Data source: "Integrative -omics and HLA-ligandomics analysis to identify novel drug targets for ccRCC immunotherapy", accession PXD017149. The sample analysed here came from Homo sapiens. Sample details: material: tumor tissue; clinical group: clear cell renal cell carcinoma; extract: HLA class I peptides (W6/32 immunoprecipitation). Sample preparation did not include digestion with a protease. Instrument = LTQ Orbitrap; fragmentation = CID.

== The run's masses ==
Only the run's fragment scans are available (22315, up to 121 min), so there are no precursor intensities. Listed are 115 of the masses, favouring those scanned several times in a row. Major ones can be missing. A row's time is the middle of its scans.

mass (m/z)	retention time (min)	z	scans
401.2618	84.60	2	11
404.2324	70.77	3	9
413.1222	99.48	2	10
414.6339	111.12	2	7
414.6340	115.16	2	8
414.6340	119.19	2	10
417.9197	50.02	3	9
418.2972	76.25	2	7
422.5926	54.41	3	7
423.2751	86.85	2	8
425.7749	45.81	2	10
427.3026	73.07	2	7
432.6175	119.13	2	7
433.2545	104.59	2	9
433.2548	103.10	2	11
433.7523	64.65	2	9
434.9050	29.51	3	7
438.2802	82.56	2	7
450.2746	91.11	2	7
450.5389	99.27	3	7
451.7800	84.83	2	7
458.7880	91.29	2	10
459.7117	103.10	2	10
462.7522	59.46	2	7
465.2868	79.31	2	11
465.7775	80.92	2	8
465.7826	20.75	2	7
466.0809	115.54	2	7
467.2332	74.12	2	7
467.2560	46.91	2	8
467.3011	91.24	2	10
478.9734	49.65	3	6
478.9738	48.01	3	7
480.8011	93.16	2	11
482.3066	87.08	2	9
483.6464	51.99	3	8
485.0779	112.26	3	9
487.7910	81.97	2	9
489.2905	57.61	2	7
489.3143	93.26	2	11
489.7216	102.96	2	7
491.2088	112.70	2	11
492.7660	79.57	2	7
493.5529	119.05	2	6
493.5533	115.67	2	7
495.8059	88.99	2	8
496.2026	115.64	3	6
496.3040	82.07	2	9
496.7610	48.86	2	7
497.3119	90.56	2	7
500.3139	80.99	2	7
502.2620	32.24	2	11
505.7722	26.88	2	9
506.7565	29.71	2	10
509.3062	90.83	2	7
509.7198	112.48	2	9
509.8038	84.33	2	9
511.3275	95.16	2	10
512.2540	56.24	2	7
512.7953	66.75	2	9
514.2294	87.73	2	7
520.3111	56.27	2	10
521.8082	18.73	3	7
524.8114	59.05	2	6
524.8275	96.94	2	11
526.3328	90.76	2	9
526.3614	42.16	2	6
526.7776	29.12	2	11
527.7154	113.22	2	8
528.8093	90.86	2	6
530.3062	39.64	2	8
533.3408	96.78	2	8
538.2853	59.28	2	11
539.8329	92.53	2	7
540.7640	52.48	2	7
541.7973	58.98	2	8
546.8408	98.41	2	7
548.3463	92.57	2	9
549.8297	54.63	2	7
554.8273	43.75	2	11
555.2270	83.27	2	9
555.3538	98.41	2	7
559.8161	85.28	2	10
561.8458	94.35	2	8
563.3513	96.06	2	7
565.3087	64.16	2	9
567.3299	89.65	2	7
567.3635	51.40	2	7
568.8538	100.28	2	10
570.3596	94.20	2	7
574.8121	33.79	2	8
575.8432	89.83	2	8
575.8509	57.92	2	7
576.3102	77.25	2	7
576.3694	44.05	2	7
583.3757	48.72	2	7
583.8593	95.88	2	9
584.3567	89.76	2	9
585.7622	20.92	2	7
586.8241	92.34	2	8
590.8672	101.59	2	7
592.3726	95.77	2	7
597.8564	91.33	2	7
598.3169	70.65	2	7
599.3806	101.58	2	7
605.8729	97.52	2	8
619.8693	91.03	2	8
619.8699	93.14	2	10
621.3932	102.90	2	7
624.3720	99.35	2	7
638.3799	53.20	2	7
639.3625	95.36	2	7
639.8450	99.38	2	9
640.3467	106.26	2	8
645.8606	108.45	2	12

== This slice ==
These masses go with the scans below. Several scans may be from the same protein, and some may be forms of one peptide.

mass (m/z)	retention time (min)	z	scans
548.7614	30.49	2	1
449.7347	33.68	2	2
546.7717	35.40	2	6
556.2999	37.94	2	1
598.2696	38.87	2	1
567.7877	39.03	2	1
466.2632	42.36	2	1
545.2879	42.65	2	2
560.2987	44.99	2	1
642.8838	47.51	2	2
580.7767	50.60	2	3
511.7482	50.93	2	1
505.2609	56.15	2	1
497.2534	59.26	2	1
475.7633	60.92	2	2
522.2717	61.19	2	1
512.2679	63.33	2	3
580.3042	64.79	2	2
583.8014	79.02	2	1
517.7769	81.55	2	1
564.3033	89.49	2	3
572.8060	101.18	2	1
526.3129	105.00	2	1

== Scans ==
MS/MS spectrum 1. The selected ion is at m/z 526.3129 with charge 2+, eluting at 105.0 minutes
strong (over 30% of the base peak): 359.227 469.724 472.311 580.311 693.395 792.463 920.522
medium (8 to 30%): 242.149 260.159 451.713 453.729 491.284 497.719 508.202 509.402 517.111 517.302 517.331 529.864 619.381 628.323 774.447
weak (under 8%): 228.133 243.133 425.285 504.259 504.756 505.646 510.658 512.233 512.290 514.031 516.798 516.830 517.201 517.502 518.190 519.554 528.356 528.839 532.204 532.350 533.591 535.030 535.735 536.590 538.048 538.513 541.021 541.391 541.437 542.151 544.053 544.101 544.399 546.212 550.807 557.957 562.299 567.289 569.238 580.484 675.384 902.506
What it could be:
  FLTAFLVQI 99%
Source protein: Rho GTPase-activating protein 1 (ARHGAP1, Q07960)
Peak labels: internal VQ at 228.133 | y2-H2O at 242.149 | y2-NH3 at 243.133 | y2 at 260.159 | y3 at 359.227 | y4 at 472.311 | p-H2O++ at 517.302 | b5-H2O at 562.299 | b5 at 580.311 | y5 at 619.381 | b6-H2O at 675.384 | b6 at 693.395 | b7-H2O at 774.447 | b7 at 792.463 | b8-H2O at 902.506 | b8 at 920.522

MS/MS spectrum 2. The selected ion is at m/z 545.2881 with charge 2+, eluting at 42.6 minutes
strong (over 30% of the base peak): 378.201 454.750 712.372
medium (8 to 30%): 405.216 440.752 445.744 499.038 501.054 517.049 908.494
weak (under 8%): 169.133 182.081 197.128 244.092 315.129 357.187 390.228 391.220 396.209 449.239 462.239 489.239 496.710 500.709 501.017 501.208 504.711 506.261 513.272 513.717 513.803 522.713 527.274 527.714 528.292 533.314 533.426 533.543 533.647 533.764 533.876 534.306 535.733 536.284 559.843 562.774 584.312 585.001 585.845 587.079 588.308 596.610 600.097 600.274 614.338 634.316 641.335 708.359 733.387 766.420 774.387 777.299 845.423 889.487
What it could be:
  AERVGAGAPVY 99%
Source protein: Histone H2A type 1-C (H2AC6, Q93077) (or a close relative)
Peak labels: internal PV-CO at 169.133 | y1 at 182.081 | internal PV at 197.128 | b3 at 357.187 | y3 at 378.201 | b9-H2O++ at 396.209 | b9++ at 405.216 | b10-H2O++ at 445.744 | y4 at 449.239 | b10++ at 454.750 | y5 at 506.261 | b5 at 513.272 | p-H2O++ at 536.284 | b6 at 584.312 | y7 at 634.316 | b7 at 641.335 | b8 at 712.372 | y8 at 733.387 | y9 at 889.487 | b10 at 908.494

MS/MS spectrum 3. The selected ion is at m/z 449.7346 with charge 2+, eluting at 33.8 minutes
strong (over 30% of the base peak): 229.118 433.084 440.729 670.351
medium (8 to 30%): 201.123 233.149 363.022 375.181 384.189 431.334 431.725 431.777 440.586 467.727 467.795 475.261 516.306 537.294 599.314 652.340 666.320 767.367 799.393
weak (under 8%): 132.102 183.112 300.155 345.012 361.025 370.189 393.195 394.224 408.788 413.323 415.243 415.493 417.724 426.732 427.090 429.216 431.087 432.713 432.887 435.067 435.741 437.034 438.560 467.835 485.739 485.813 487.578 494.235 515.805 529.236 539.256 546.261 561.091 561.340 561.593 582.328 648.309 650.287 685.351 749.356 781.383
What it could be:
  VEAGHTATL 99%
Source protein: Basement membrane-specific heparan sulfate proteoglycan core protein (HSPG2, P98160)
Peak labels: y1 at 132.102 | a2 at 201.123 | b2 at 229.118 | y2 at 233.149 | b3 at 300.155 | b8-H2O++ at 375.181 | b8++ at 384.189 | p-H2O++ at 440.729 | b5 at 494.235 | y6 at 599.314 | b7-H2O at 648.309 | y7-H2O at 652.340 | b7 at 666.320 | y7 at 670.351 | b8-H2O at 749.356 | b8 at 767.367 | y8-H2O at 781.383 | y8 at 799.393

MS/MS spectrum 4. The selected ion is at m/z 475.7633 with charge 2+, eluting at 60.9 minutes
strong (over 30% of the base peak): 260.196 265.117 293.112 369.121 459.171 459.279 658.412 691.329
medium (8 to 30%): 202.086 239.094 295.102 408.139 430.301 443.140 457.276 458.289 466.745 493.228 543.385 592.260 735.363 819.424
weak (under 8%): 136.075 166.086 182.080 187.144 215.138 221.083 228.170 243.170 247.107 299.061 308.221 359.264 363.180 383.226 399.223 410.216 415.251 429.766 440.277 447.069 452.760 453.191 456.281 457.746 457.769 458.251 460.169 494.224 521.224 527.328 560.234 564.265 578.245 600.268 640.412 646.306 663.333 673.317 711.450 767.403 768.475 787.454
What it could be:
  YEDIAVKL 99%
Source protein: UDP-N-acetylglucosamine--peptide N-acetylglucosaminyltransferase 110 kDa subunit (OGT, O15294)
Peak labels: imm(Y) at 136.075 | internal VK at 228.170 | y2-NH3 at 243.170 | y2 at 260.196 | a2 at 265.117 | b2 at 293.112 | y3 at 359.264 | internal DIAV at 399.223 | b3 at 408.139 | b7++ at 410.216 | y4 at 430.301 | a4 at 493.228 | b4 at 521.224 | y5 at 543.385 | a5 at 564.265 | b5 at 592.260 | y6 at 658.412 | a6 at 663.333 | b6-H2O at 673.317 | b6 at 691.329 | y7 at 787.454 | b7 at 819.424
Further peaks fit a co-eluting peptide: SGRLLLAGY/2 at m/z 475.28, with y1 at 182.080 | b5 at 527.328 | b6 at 640.412 | b7 at 711.450 | b8 at 768.475

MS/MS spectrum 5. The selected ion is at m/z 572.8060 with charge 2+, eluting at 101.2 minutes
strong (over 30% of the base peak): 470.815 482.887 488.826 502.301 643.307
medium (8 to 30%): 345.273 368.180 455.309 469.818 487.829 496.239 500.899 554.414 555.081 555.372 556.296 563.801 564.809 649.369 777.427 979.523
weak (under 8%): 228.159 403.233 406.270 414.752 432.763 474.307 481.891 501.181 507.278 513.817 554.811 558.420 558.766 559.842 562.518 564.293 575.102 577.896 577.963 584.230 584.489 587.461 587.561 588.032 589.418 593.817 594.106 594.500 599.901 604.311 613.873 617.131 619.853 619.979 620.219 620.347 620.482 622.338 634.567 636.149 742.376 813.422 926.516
What it could be:
  ALFAVFQTTF 99%
Source protein: Oncostatin-M-specific receptor subunit beta (OSMR, Q99650)
Peak labels: y3 at 368.180 | b4 at 403.233 | a5 at 474.307 | y4 at 496.239 | b5 at 502.301 | p-H2O++ at 563.801 | p-NH3++ at 564.293 | y5 at 643.307 | b6 at 649.369 | y6 at 742.376 | b7 at 777.427 | b9 at 979.523

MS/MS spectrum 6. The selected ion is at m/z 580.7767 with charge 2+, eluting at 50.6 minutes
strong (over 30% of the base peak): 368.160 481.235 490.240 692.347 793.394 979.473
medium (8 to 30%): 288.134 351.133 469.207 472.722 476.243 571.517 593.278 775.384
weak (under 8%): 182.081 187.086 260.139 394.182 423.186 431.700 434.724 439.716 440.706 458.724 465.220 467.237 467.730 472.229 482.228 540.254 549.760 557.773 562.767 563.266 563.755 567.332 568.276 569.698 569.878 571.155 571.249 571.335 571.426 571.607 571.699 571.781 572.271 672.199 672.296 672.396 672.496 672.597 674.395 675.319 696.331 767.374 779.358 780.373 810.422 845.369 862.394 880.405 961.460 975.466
What it could be:
  GQAHAQVTWY 99%
Source protein: Basement membrane-specific heparan sulfate proteoglycan core protein (HSPG2, P98160)
Peak labels: y1 at 182.081 | internal TW-CO at 260.139 | internal TW at 288.134 | y2 at 368.160 | b4 at 394.182 | b5 at 465.220 | y3 at 469.207 | b9-H2O++ at 481.235 | b9++ at 490.240 | y4 at 568.276 | b6 at 593.278 | b7-NH3 at 675.319 | b7 at 692.347 | y5 at 696.331 | y6 at 767.374 | b8-H2O at 775.384 | b8 at 793.394 | b9-H2O at 961.460 | y8 at 975.466 | b9 at 979.473

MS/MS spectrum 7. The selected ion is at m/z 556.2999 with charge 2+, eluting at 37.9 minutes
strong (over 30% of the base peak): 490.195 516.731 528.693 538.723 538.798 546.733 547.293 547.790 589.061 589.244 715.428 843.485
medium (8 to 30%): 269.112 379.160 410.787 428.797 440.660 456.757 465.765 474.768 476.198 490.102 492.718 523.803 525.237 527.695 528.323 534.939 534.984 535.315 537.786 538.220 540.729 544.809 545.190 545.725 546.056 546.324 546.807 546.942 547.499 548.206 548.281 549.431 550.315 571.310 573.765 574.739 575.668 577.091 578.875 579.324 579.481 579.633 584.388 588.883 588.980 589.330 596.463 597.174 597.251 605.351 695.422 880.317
What it could be:
  RLKSVMQSY 60%
Source protein: Exocyst complex component 3-like protein (EXOC3L1, Q86VI1), if the peptide is right
Peak labels: y2 at 269.112 | y3-H2O at 379.160 | b8-H2O++ at 456.757 | b8++ at 465.765 | p-H2O++ at 547.293 | p-NH3++ at 547.790 | b5 at 584.388 | b6 at 715.428 | b7 at 843.485

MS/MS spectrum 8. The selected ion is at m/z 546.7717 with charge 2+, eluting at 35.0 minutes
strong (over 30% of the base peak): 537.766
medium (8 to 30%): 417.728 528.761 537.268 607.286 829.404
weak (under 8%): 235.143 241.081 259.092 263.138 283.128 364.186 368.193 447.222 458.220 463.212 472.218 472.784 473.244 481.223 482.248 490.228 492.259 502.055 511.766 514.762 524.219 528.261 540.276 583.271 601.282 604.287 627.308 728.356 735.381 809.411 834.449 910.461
What it could be:
  EEVKDRCTL 99%
Source protein: Cofilin-1 (CFL1, P23528)
Peak labels: b2-H2O at 241.081 | b2 at 259.092 | y6++ at 368.193 | y7++ at 417.728 | b8-H2O++ at 472.218 | y8-H2O++ at 473.244 | b8++ at 481.223 | y8++ at 482.248 | y4 at 492.259 | p-H2O++ at 537.766 | b5-H2O at 583.271 | b5 at 601.282 | y5 at 607.286 | y6 at 735.381 | y7 at 834.449
Further peaks fit a co-eluting peptide: YVTTSTRTY/2 at m/z 546.27, with b2 at 263.138 | y2 at 283.128 | b3 at 364.186 | y4 at 540.276 | y5 at 627.308 | y6 at 728.356 | b7 at 809.411 | y7 at 829.404 | b8 at 910.461

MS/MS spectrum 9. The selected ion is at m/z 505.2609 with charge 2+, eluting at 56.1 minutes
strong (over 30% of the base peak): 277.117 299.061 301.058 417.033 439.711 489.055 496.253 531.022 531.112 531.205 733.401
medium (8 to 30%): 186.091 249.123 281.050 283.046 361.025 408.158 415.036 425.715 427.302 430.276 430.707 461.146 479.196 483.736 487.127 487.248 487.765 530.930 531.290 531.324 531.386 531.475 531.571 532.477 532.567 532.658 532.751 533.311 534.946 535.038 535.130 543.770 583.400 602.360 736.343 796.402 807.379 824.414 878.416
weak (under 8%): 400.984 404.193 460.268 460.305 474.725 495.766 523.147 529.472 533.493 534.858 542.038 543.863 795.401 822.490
What it could be:
  FEMATRAAL 99%
Source protein: Transforming protein RhoA (RHOA, P61586)
Peak labels: a2 at 249.123 | b2 at 277.117 | b7++ at 404.193 | b3 at 408.158 | y4 at 430.276 | b8-H2O++ at 430.707 | b8++ at 439.711 | b4 at 479.196 | p-H2O++ at 496.253 | y5 at 531.324 | y6 at 602.360 | y7 at 733.401 | b6 at 736.343 | b7 at 807.379 | b8 at 878.416

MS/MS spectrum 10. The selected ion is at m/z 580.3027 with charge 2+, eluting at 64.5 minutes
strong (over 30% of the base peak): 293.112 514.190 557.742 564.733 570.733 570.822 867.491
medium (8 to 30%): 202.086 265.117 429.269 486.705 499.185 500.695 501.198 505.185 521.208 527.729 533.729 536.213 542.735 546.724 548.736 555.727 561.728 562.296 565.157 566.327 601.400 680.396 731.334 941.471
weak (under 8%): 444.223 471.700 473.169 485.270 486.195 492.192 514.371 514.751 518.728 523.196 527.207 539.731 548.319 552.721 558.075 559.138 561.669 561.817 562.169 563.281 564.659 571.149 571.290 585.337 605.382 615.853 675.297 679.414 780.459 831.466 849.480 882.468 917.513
What it could be:
  YESTIHPLSL 99%
Source protein: Adhesion G protein-coupled receptor F5 (ADGRF5, Q8IZF2)
Peak labels: a2 at 265.117 | b2 at 293.112 | y4 at 429.269 | b9++ at 514.751 | y5-H2O at 548.319 | y5 at 566.327 | y6 at 679.414 | b6 at 731.334 | y7 at 780.459 | y8-H2O at 849.480 | y8 at 867.491 | b8 at 941.471

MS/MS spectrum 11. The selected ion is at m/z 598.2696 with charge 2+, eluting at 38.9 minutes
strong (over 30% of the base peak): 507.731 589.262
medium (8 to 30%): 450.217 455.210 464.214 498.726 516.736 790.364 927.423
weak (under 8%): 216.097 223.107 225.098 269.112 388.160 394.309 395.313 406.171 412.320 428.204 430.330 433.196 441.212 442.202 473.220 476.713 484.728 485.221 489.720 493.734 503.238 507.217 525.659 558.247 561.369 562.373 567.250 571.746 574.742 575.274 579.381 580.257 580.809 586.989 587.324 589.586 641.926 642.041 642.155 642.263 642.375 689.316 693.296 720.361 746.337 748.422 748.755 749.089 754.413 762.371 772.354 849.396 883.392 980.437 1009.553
What it could be:
  SQMRWTHSY 99%
Source protein: Basement membrane-specific heparan sulfate proteoglycan core protein (HSPG2, P98160)
Peak labels: b2 at 216.097 | internal HS at 225.098 | y2 at 269.112 | y3-H2O at 388.160 | y3 at 406.171 | b7-H2O++ at 455.210 | b7++ at 464.214 | b8-H2O++ at 498.726 | b4 at 503.238 | y4 at 507.217 | b8++ at 507.731 | internal MRWT at 575.274 | p-H2O++ at 589.262 | b5 at 689.316 | y5 at 693.296 | a6 at 762.371 | b6-H2O at 772.354 | b6 at 790.364 | y6 at 849.396 | b7 at 927.423 | y7 at 980.437

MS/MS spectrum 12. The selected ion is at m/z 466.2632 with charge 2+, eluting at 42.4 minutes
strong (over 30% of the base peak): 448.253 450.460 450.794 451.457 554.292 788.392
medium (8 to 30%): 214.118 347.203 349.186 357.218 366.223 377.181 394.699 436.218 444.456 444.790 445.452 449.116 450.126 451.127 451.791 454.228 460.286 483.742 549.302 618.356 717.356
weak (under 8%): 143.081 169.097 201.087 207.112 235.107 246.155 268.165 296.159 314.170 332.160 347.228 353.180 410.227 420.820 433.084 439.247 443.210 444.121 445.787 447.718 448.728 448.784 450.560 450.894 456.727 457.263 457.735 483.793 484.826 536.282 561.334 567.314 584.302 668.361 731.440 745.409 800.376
What it could be:
  EAIGTLTAR 95%
Source protein: Amyloid-beta A4 precursor protein-binding family B member 3 (APBB3, O95704)
Peak labels: b2 at 201.087 | y2 at 246.155 | b3-H2O at 296.159 | b3 at 314.170 | y3 at 347.203 | b4-H2O at 353.180 | y7-H2O++ at 357.218 | y7++ at 366.223 | b5-H2O at 454.228 | y4 at 460.286 | y5 at 561.334 | b6-H2O at 567.314 | y6 at 618.356 | b7-H2O at 668.361 | y7 at 731.440
Further peaks fit a co-eluting peptide: AAAYPHTSL/2 at m/z 465.74, with b2 at 143.081 | b3 at 214.118 | b4 at 377.181 | y5 at 554.292 | y6 at 717.356 | y7 at 788.392

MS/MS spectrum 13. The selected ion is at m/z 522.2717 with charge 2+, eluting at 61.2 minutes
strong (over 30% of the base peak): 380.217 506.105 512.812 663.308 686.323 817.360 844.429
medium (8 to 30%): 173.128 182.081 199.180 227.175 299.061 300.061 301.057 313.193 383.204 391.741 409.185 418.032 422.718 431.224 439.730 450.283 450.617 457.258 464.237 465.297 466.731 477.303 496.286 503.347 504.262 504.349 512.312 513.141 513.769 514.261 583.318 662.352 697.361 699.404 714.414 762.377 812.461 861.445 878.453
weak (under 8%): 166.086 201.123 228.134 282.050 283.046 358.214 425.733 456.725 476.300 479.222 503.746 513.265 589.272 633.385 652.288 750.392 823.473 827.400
What it could be:
  LLMPHSAQF 99%
Source protein: Butyrophilin subfamily 3 member A1 (BTN3A1, O00481)
Peak labels: y1 at 166.086 | a2 at 199.180 | b2 at 227.175 | b3 at 358.214 | y7++ at 409.185 | b8++ at 439.730 | y8-H2O++ at 456.725 | p-H2O++ at 513.265 | y5 at 589.272 | y6 at 686.323 | b7 at 750.392 | y7 at 817.360 | b8 at 878.453
Further peaks fit a co-eluting peptide: SQYQGVVVY/2 at m/z 521.76, with y1 at 182.081 | y3 at 380.217 | b6 at 663.308 | b7 at 762.377 | b8 at 861.445

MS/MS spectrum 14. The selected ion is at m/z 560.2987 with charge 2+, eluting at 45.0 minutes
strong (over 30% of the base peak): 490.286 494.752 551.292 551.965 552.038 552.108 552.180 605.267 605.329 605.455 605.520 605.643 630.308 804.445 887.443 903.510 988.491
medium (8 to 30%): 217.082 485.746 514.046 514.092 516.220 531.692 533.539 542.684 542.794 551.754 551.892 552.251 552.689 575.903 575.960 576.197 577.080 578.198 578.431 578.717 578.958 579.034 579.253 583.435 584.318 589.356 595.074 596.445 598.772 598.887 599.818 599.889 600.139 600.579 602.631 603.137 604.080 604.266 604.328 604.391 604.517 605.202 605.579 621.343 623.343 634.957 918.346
What it could be:
  SEVSQVKETL 99%
Source protein: CAP-Gly domain-containing linker protein 1 (CLIP1, P30622)
Peak labels: b2 at 217.082 | b9-H2O++ at 485.746 | y4 at 490.286 | b9++ at 494.752 | p-H2O++ at 551.292 | y5 at 589.356 | b6 at 630.308 | y7 at 804.445 | b8 at 887.443 | y8 at 903.510 | b9 at 988.491

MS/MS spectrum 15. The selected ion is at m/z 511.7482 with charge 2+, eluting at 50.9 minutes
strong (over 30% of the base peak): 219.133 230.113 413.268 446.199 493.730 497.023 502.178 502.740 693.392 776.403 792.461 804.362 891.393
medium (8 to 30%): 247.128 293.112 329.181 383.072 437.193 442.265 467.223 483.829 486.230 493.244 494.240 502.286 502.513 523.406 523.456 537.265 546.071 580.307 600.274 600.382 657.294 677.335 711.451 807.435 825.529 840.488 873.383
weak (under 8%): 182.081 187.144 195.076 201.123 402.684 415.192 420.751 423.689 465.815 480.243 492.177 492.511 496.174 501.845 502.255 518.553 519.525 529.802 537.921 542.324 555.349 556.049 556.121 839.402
What it could be:
  REEAGGGFSL 99%
Source protein: Laminin subunit alpha-5 (LAMA5, O15230)
Peak labels: y2-H2O at 201.123 | y2 at 219.133 | b8++ at 402.684 | b3 at 415.192 | b9-H2O++ at 437.193 | b9++ at 446.199 | y5 at 480.243 | b4 at 486.230 | p-H2O++ at 502.740 | y6 at 537.265 | b6 at 600.274 | b7 at 657.294 | b8 at 804.362 | b9-H2O at 873.383 | b9 at 891.393

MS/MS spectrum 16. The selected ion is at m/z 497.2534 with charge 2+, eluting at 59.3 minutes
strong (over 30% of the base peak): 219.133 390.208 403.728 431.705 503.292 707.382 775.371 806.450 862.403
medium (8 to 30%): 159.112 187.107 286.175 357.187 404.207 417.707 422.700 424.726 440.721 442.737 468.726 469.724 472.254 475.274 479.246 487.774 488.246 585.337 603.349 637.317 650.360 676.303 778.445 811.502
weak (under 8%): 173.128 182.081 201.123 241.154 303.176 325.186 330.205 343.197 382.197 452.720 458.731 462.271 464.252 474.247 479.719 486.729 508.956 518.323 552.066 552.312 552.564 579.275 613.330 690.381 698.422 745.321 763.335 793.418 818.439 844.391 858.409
What it could be:
  AERFGDVSL 99%
Source protein: Inositol polyphosphate 4-phosphatase type II (INPP4B, O15327)
Peak labels: y2-H2O at 201.123 | y2 at 219.133 | b3 at 357.187 | b8-H2O++ at 422.700 | b8++ at 431.705 | p-H2O++ at 488.246 | y6 at 637.317 | b6 at 676.303 | b7 at 775.371 | y7 at 793.418 | b8-H2O at 844.391 | b8 at 862.403
Further peaks fit a co-eluting peptide: SVVGFLSQR/2 at m/z 496.78, with b2 at 187.107 | b3 at 286.175 | y2 at 303.176 | b4 at 343.197 | y3 at 390.208 | y4 at 503.292 | b6 at 603.349 | y5 at 650.360 | b7 at 690.381 | y6 at 707.382 | y7 at 806.450 | b8 at 818.439

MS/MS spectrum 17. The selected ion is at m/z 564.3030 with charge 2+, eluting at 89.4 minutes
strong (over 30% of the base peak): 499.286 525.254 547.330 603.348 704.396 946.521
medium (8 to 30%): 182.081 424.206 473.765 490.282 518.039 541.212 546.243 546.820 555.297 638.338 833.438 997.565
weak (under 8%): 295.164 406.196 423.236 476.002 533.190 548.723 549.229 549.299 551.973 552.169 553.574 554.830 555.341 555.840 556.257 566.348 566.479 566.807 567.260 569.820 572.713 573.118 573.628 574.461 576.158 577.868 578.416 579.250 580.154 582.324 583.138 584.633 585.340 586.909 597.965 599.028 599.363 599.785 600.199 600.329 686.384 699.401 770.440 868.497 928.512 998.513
What it could be:
  FQTILTEIY 85%
  FLITQTELY 10%
More than one sequence is compatible with the scan.
Source protein: Ras-related protein Rab-11A (RAB11A, P62491)
Peak labels, taking the likeliest candidate: y1 at 182.081 | y2 at 295.164 | y3-H2O at 406.196 | y3 at 424.206 | y4 at 525.254 | p-H2O++ at 555.297 | b5-H2O at 585.340 | b5 at 603.348 | y5 at 638.338 | b6-H2O at 686.384 | b6 at 704.396 | b7 at 833.438 | b8-H2O at 928.512 | b8 at 946.521

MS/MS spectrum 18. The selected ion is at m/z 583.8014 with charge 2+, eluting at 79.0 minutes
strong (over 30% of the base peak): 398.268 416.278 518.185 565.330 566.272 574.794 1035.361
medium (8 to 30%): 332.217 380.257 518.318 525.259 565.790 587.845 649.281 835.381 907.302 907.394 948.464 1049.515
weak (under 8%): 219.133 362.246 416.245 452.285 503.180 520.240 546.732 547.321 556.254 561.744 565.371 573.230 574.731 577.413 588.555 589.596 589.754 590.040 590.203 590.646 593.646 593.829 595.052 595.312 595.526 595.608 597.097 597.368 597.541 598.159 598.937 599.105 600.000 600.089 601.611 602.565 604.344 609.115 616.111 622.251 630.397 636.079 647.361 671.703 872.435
What it could be:
  YLDGAESVLTV 99%
Source protein: Adhesion G protein-coupled receptor F5 (ADGRF5, Q8IZF2)
Peak labels: y2 at 219.133 | y3 at 332.217 | y5 at 518.318 | b5 at 520.240 | p-H2O++ at 574.794 | y6 at 647.361 | b6 at 649.281 | b8 at 835.381 | y9-H2O at 872.435 | b9 at 948.464 | b10 at 1049.515

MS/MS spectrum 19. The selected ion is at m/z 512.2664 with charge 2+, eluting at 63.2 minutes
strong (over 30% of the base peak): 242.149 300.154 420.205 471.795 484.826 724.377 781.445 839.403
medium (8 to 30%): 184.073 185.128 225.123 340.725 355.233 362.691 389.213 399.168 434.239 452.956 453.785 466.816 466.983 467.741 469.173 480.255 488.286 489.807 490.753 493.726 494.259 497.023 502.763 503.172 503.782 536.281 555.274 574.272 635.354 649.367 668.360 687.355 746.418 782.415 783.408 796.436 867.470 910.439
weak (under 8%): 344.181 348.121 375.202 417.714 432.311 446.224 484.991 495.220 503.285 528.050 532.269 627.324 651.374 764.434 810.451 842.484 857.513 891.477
What it could be:
  IADPFFRSA 99%
Source protein: Butyrophilin subfamily 3 member A1 (BTN3A1, O00481) (or a close relative)
Peak labels: b2 at 185.128 | b3 at 300.154 | y6++ at 362.691 | y7++ at 420.205 | b8++ at 467.741 | y4 at 480.255 | y5 at 627.324 | y6 at 724.377 | y7 at 839.403 | y8 at 910.439

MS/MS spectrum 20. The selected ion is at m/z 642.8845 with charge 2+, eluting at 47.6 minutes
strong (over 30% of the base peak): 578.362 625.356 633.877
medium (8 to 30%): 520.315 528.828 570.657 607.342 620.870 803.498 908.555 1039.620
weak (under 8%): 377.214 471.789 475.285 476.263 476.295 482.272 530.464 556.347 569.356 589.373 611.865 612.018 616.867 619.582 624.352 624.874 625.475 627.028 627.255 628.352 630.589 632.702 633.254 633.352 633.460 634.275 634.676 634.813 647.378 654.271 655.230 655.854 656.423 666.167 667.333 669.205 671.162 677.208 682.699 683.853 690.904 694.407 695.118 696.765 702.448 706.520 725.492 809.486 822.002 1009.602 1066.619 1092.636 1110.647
What it could be:
  EVPRTIIVTTR 99%
Source protein: UDP-N-acetylglucosamine--peptide N-acetylglucosaminyltransferase 110 kDa subunit (OGT, O15294)
Peak labels: y3 at 377.214 | y8-NH3++ at 471.789 | b4 at 482.272 | y9-NH3++ at 520.315 | y9++ at 528.828 | y10-H2O++ at 569.356 | y10++ at 578.362 | p-H2O++ at 633.877 | y6 at 702.448 | y7 at 803.498 | b7 at 809.486 | b8 at 908.555 | b9 at 1009.602 | y9-NH3 at 1039.620 | b10-H2O at 1092.636 | b10 at 1110.647

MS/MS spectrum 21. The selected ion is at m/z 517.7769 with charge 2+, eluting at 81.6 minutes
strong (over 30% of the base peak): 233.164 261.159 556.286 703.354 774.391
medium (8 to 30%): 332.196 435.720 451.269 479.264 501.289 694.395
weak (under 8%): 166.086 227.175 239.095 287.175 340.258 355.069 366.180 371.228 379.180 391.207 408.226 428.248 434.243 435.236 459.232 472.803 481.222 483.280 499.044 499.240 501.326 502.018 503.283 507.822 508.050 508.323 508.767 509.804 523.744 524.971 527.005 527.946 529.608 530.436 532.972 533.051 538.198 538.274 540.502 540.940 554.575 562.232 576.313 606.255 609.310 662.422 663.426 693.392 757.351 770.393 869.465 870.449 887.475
What it could be:
  FLAFPGHVF 99%
Source protein: Basement membrane-specific heparan sulfate proteoglycan core protein (HSPG2, P98160)
Peak labels: y1 at 166.086 | a2 at 233.164 | b2 at 261.159 | b3 at 332.196 | internal PGHV at 391.207 | b8++ at 435.236 | a4 at 451.269 | y4 at 459.232 | b4 at 479.264 | p-H2O++ at 508.767 | y5 at 556.286 | b5 at 576.313 | y6 at 703.354 | b7 at 770.393 | y7 at 774.391 | b8 at 869.465 | y8 at 887.475

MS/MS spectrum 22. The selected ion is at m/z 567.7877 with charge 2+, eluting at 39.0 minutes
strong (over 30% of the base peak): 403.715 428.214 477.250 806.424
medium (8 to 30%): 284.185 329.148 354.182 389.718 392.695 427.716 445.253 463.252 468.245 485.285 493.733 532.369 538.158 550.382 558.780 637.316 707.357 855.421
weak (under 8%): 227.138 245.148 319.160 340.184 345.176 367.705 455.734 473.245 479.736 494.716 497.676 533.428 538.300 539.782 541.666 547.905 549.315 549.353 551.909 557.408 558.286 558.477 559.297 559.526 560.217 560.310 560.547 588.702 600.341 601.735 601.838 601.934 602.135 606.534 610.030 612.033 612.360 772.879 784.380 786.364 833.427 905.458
What it could be:
  TQRSPHVFY 99%
Source protein: Ubiquitin carboxyl-terminal hydrolase 9X (USP9X, Q93008)
Peak labels: y2 at 329.148 | b6-H2O++ at 345.176 | b6++ at 354.182 | b7++ at 403.715 | y3 at 428.214 | a4 at 445.253 | b8-H2O++ at 468.245 | b4 at 473.245 | b8++ at 477.250 | p-H2O++ at 558.780 | b6 at 707.357 | b7 at 806.424 | y7 at 905.458

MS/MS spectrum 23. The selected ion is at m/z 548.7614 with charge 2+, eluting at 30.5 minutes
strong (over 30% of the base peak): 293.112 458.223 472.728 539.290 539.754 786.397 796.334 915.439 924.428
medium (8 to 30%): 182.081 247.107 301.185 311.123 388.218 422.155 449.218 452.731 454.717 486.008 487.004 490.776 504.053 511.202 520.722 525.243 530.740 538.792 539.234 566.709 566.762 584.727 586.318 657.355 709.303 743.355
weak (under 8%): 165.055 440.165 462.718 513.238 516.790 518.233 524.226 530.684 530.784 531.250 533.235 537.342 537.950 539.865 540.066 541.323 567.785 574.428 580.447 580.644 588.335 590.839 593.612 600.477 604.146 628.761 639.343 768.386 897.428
What it could be:
  ATKSPTAEEY 99%
Source protein: Adhesion G protein-coupled receptor F5 (ADGRF5, Q8IZF2)
Peak labels: y1 at 182.081 | y2-H2O at 293.112 | b3 at 301.185 | y2 at 311.123 | b4 at 388.218 | y3-H2O at 422.155 | y3 at 440.165 | b9-H2O++ at 449.218 | b9++ at 458.223 | y8++ at 462.718 | y4 at 511.202 | y9++ at 513.238 | p-H2O++ at 539.754 | b6 at 586.318 | b7-H2O at 639.343 | b7 at 657.355 | y6 at 709.303 | b8-H2O at 768.386 | b8 at 786.397 | y7 at 796.334 | b9-H2O at 897.428 | b9 at 915.439 | y8 at 924.428

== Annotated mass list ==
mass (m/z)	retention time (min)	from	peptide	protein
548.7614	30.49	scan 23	ATKSPTAEEY	ADGRF5
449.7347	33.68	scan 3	VEAGHTATL	HSPG2
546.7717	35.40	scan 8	EEVKDRCTL	CFL1
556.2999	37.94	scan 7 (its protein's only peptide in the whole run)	RLKSVMQSY (uncertain)	EXOC3L1, if the peptide is right (rests on one peptide)
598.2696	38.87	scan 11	SQMRWTHSY	HSPG2
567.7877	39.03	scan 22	TQRSPHVFY	USP9X
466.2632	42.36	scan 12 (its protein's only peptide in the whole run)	EAIGTLTAR	APBB3 (rests on one peptide)
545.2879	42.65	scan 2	AERVGAGAPVY	H2AC6 (or a close relative)
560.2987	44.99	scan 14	SEVSQVKETL	CLIP1
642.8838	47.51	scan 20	EVPRTIIVTTR	OGT
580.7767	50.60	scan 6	GQAHAQVTWY	HSPG2
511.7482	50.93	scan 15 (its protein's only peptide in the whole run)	REEAGGGFSL	LAMA5 (rests on one peptide)
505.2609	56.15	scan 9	FEMATRAAL	RHOA
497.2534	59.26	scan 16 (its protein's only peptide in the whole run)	AERFGDVSL	INPP4B (rests on one peptide)
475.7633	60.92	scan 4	YEDIAVKL	OGT
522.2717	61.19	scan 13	LLMPHSAQF	BTN3A1
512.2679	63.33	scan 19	IADPFFRSA	BTN3A1 (or a close relative)
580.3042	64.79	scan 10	YESTIHPLSL	ADGRF5
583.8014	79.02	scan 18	YLDGAESVLTV	ADGRF5
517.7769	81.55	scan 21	FLAFPGHVF	HSPG2
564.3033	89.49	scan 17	FQTILTEIY	RAB11A
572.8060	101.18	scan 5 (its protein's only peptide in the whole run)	ALFAVFQTTF	OSMR (rests on one peptide)
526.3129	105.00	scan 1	FLTAFLVQI	ARHGAP1

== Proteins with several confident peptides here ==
- Scans 3, 6, 11 and 21: 4 peptides of Basement membrane-specific heparan sulfate proteoglycan core protein (HSPG2, P98160). These scans cover residues 44-52, 2270-2279, 3223-3231 and 4211-4219 of its 4391 residues.
- Scans 4 and 20: 2 peptides of UDP-N-acetylglucosamine--peptide N-acetylglucosaminyltransferase 110 kDa subunit (OGT, O15294). These scans cover residues 822-832 and 976-983 of its 1046 residues.
- Scans 10, 18 and 23: 3 peptides of Adhesion G protein-coupled receptor F5 (ADGRF5, Q8IZF2). These scans cover residues 27-36, 54-63 and 522-532 of its 1346 residues.
- Scans 13 and 19: 2 peptides of Butyrophilin subfamily 3 member A1 (BTN3A1, O00481). These scans cover residues 23-31 and 237-245 of its 513 residues. 1 of the peptides could also come from a close relative.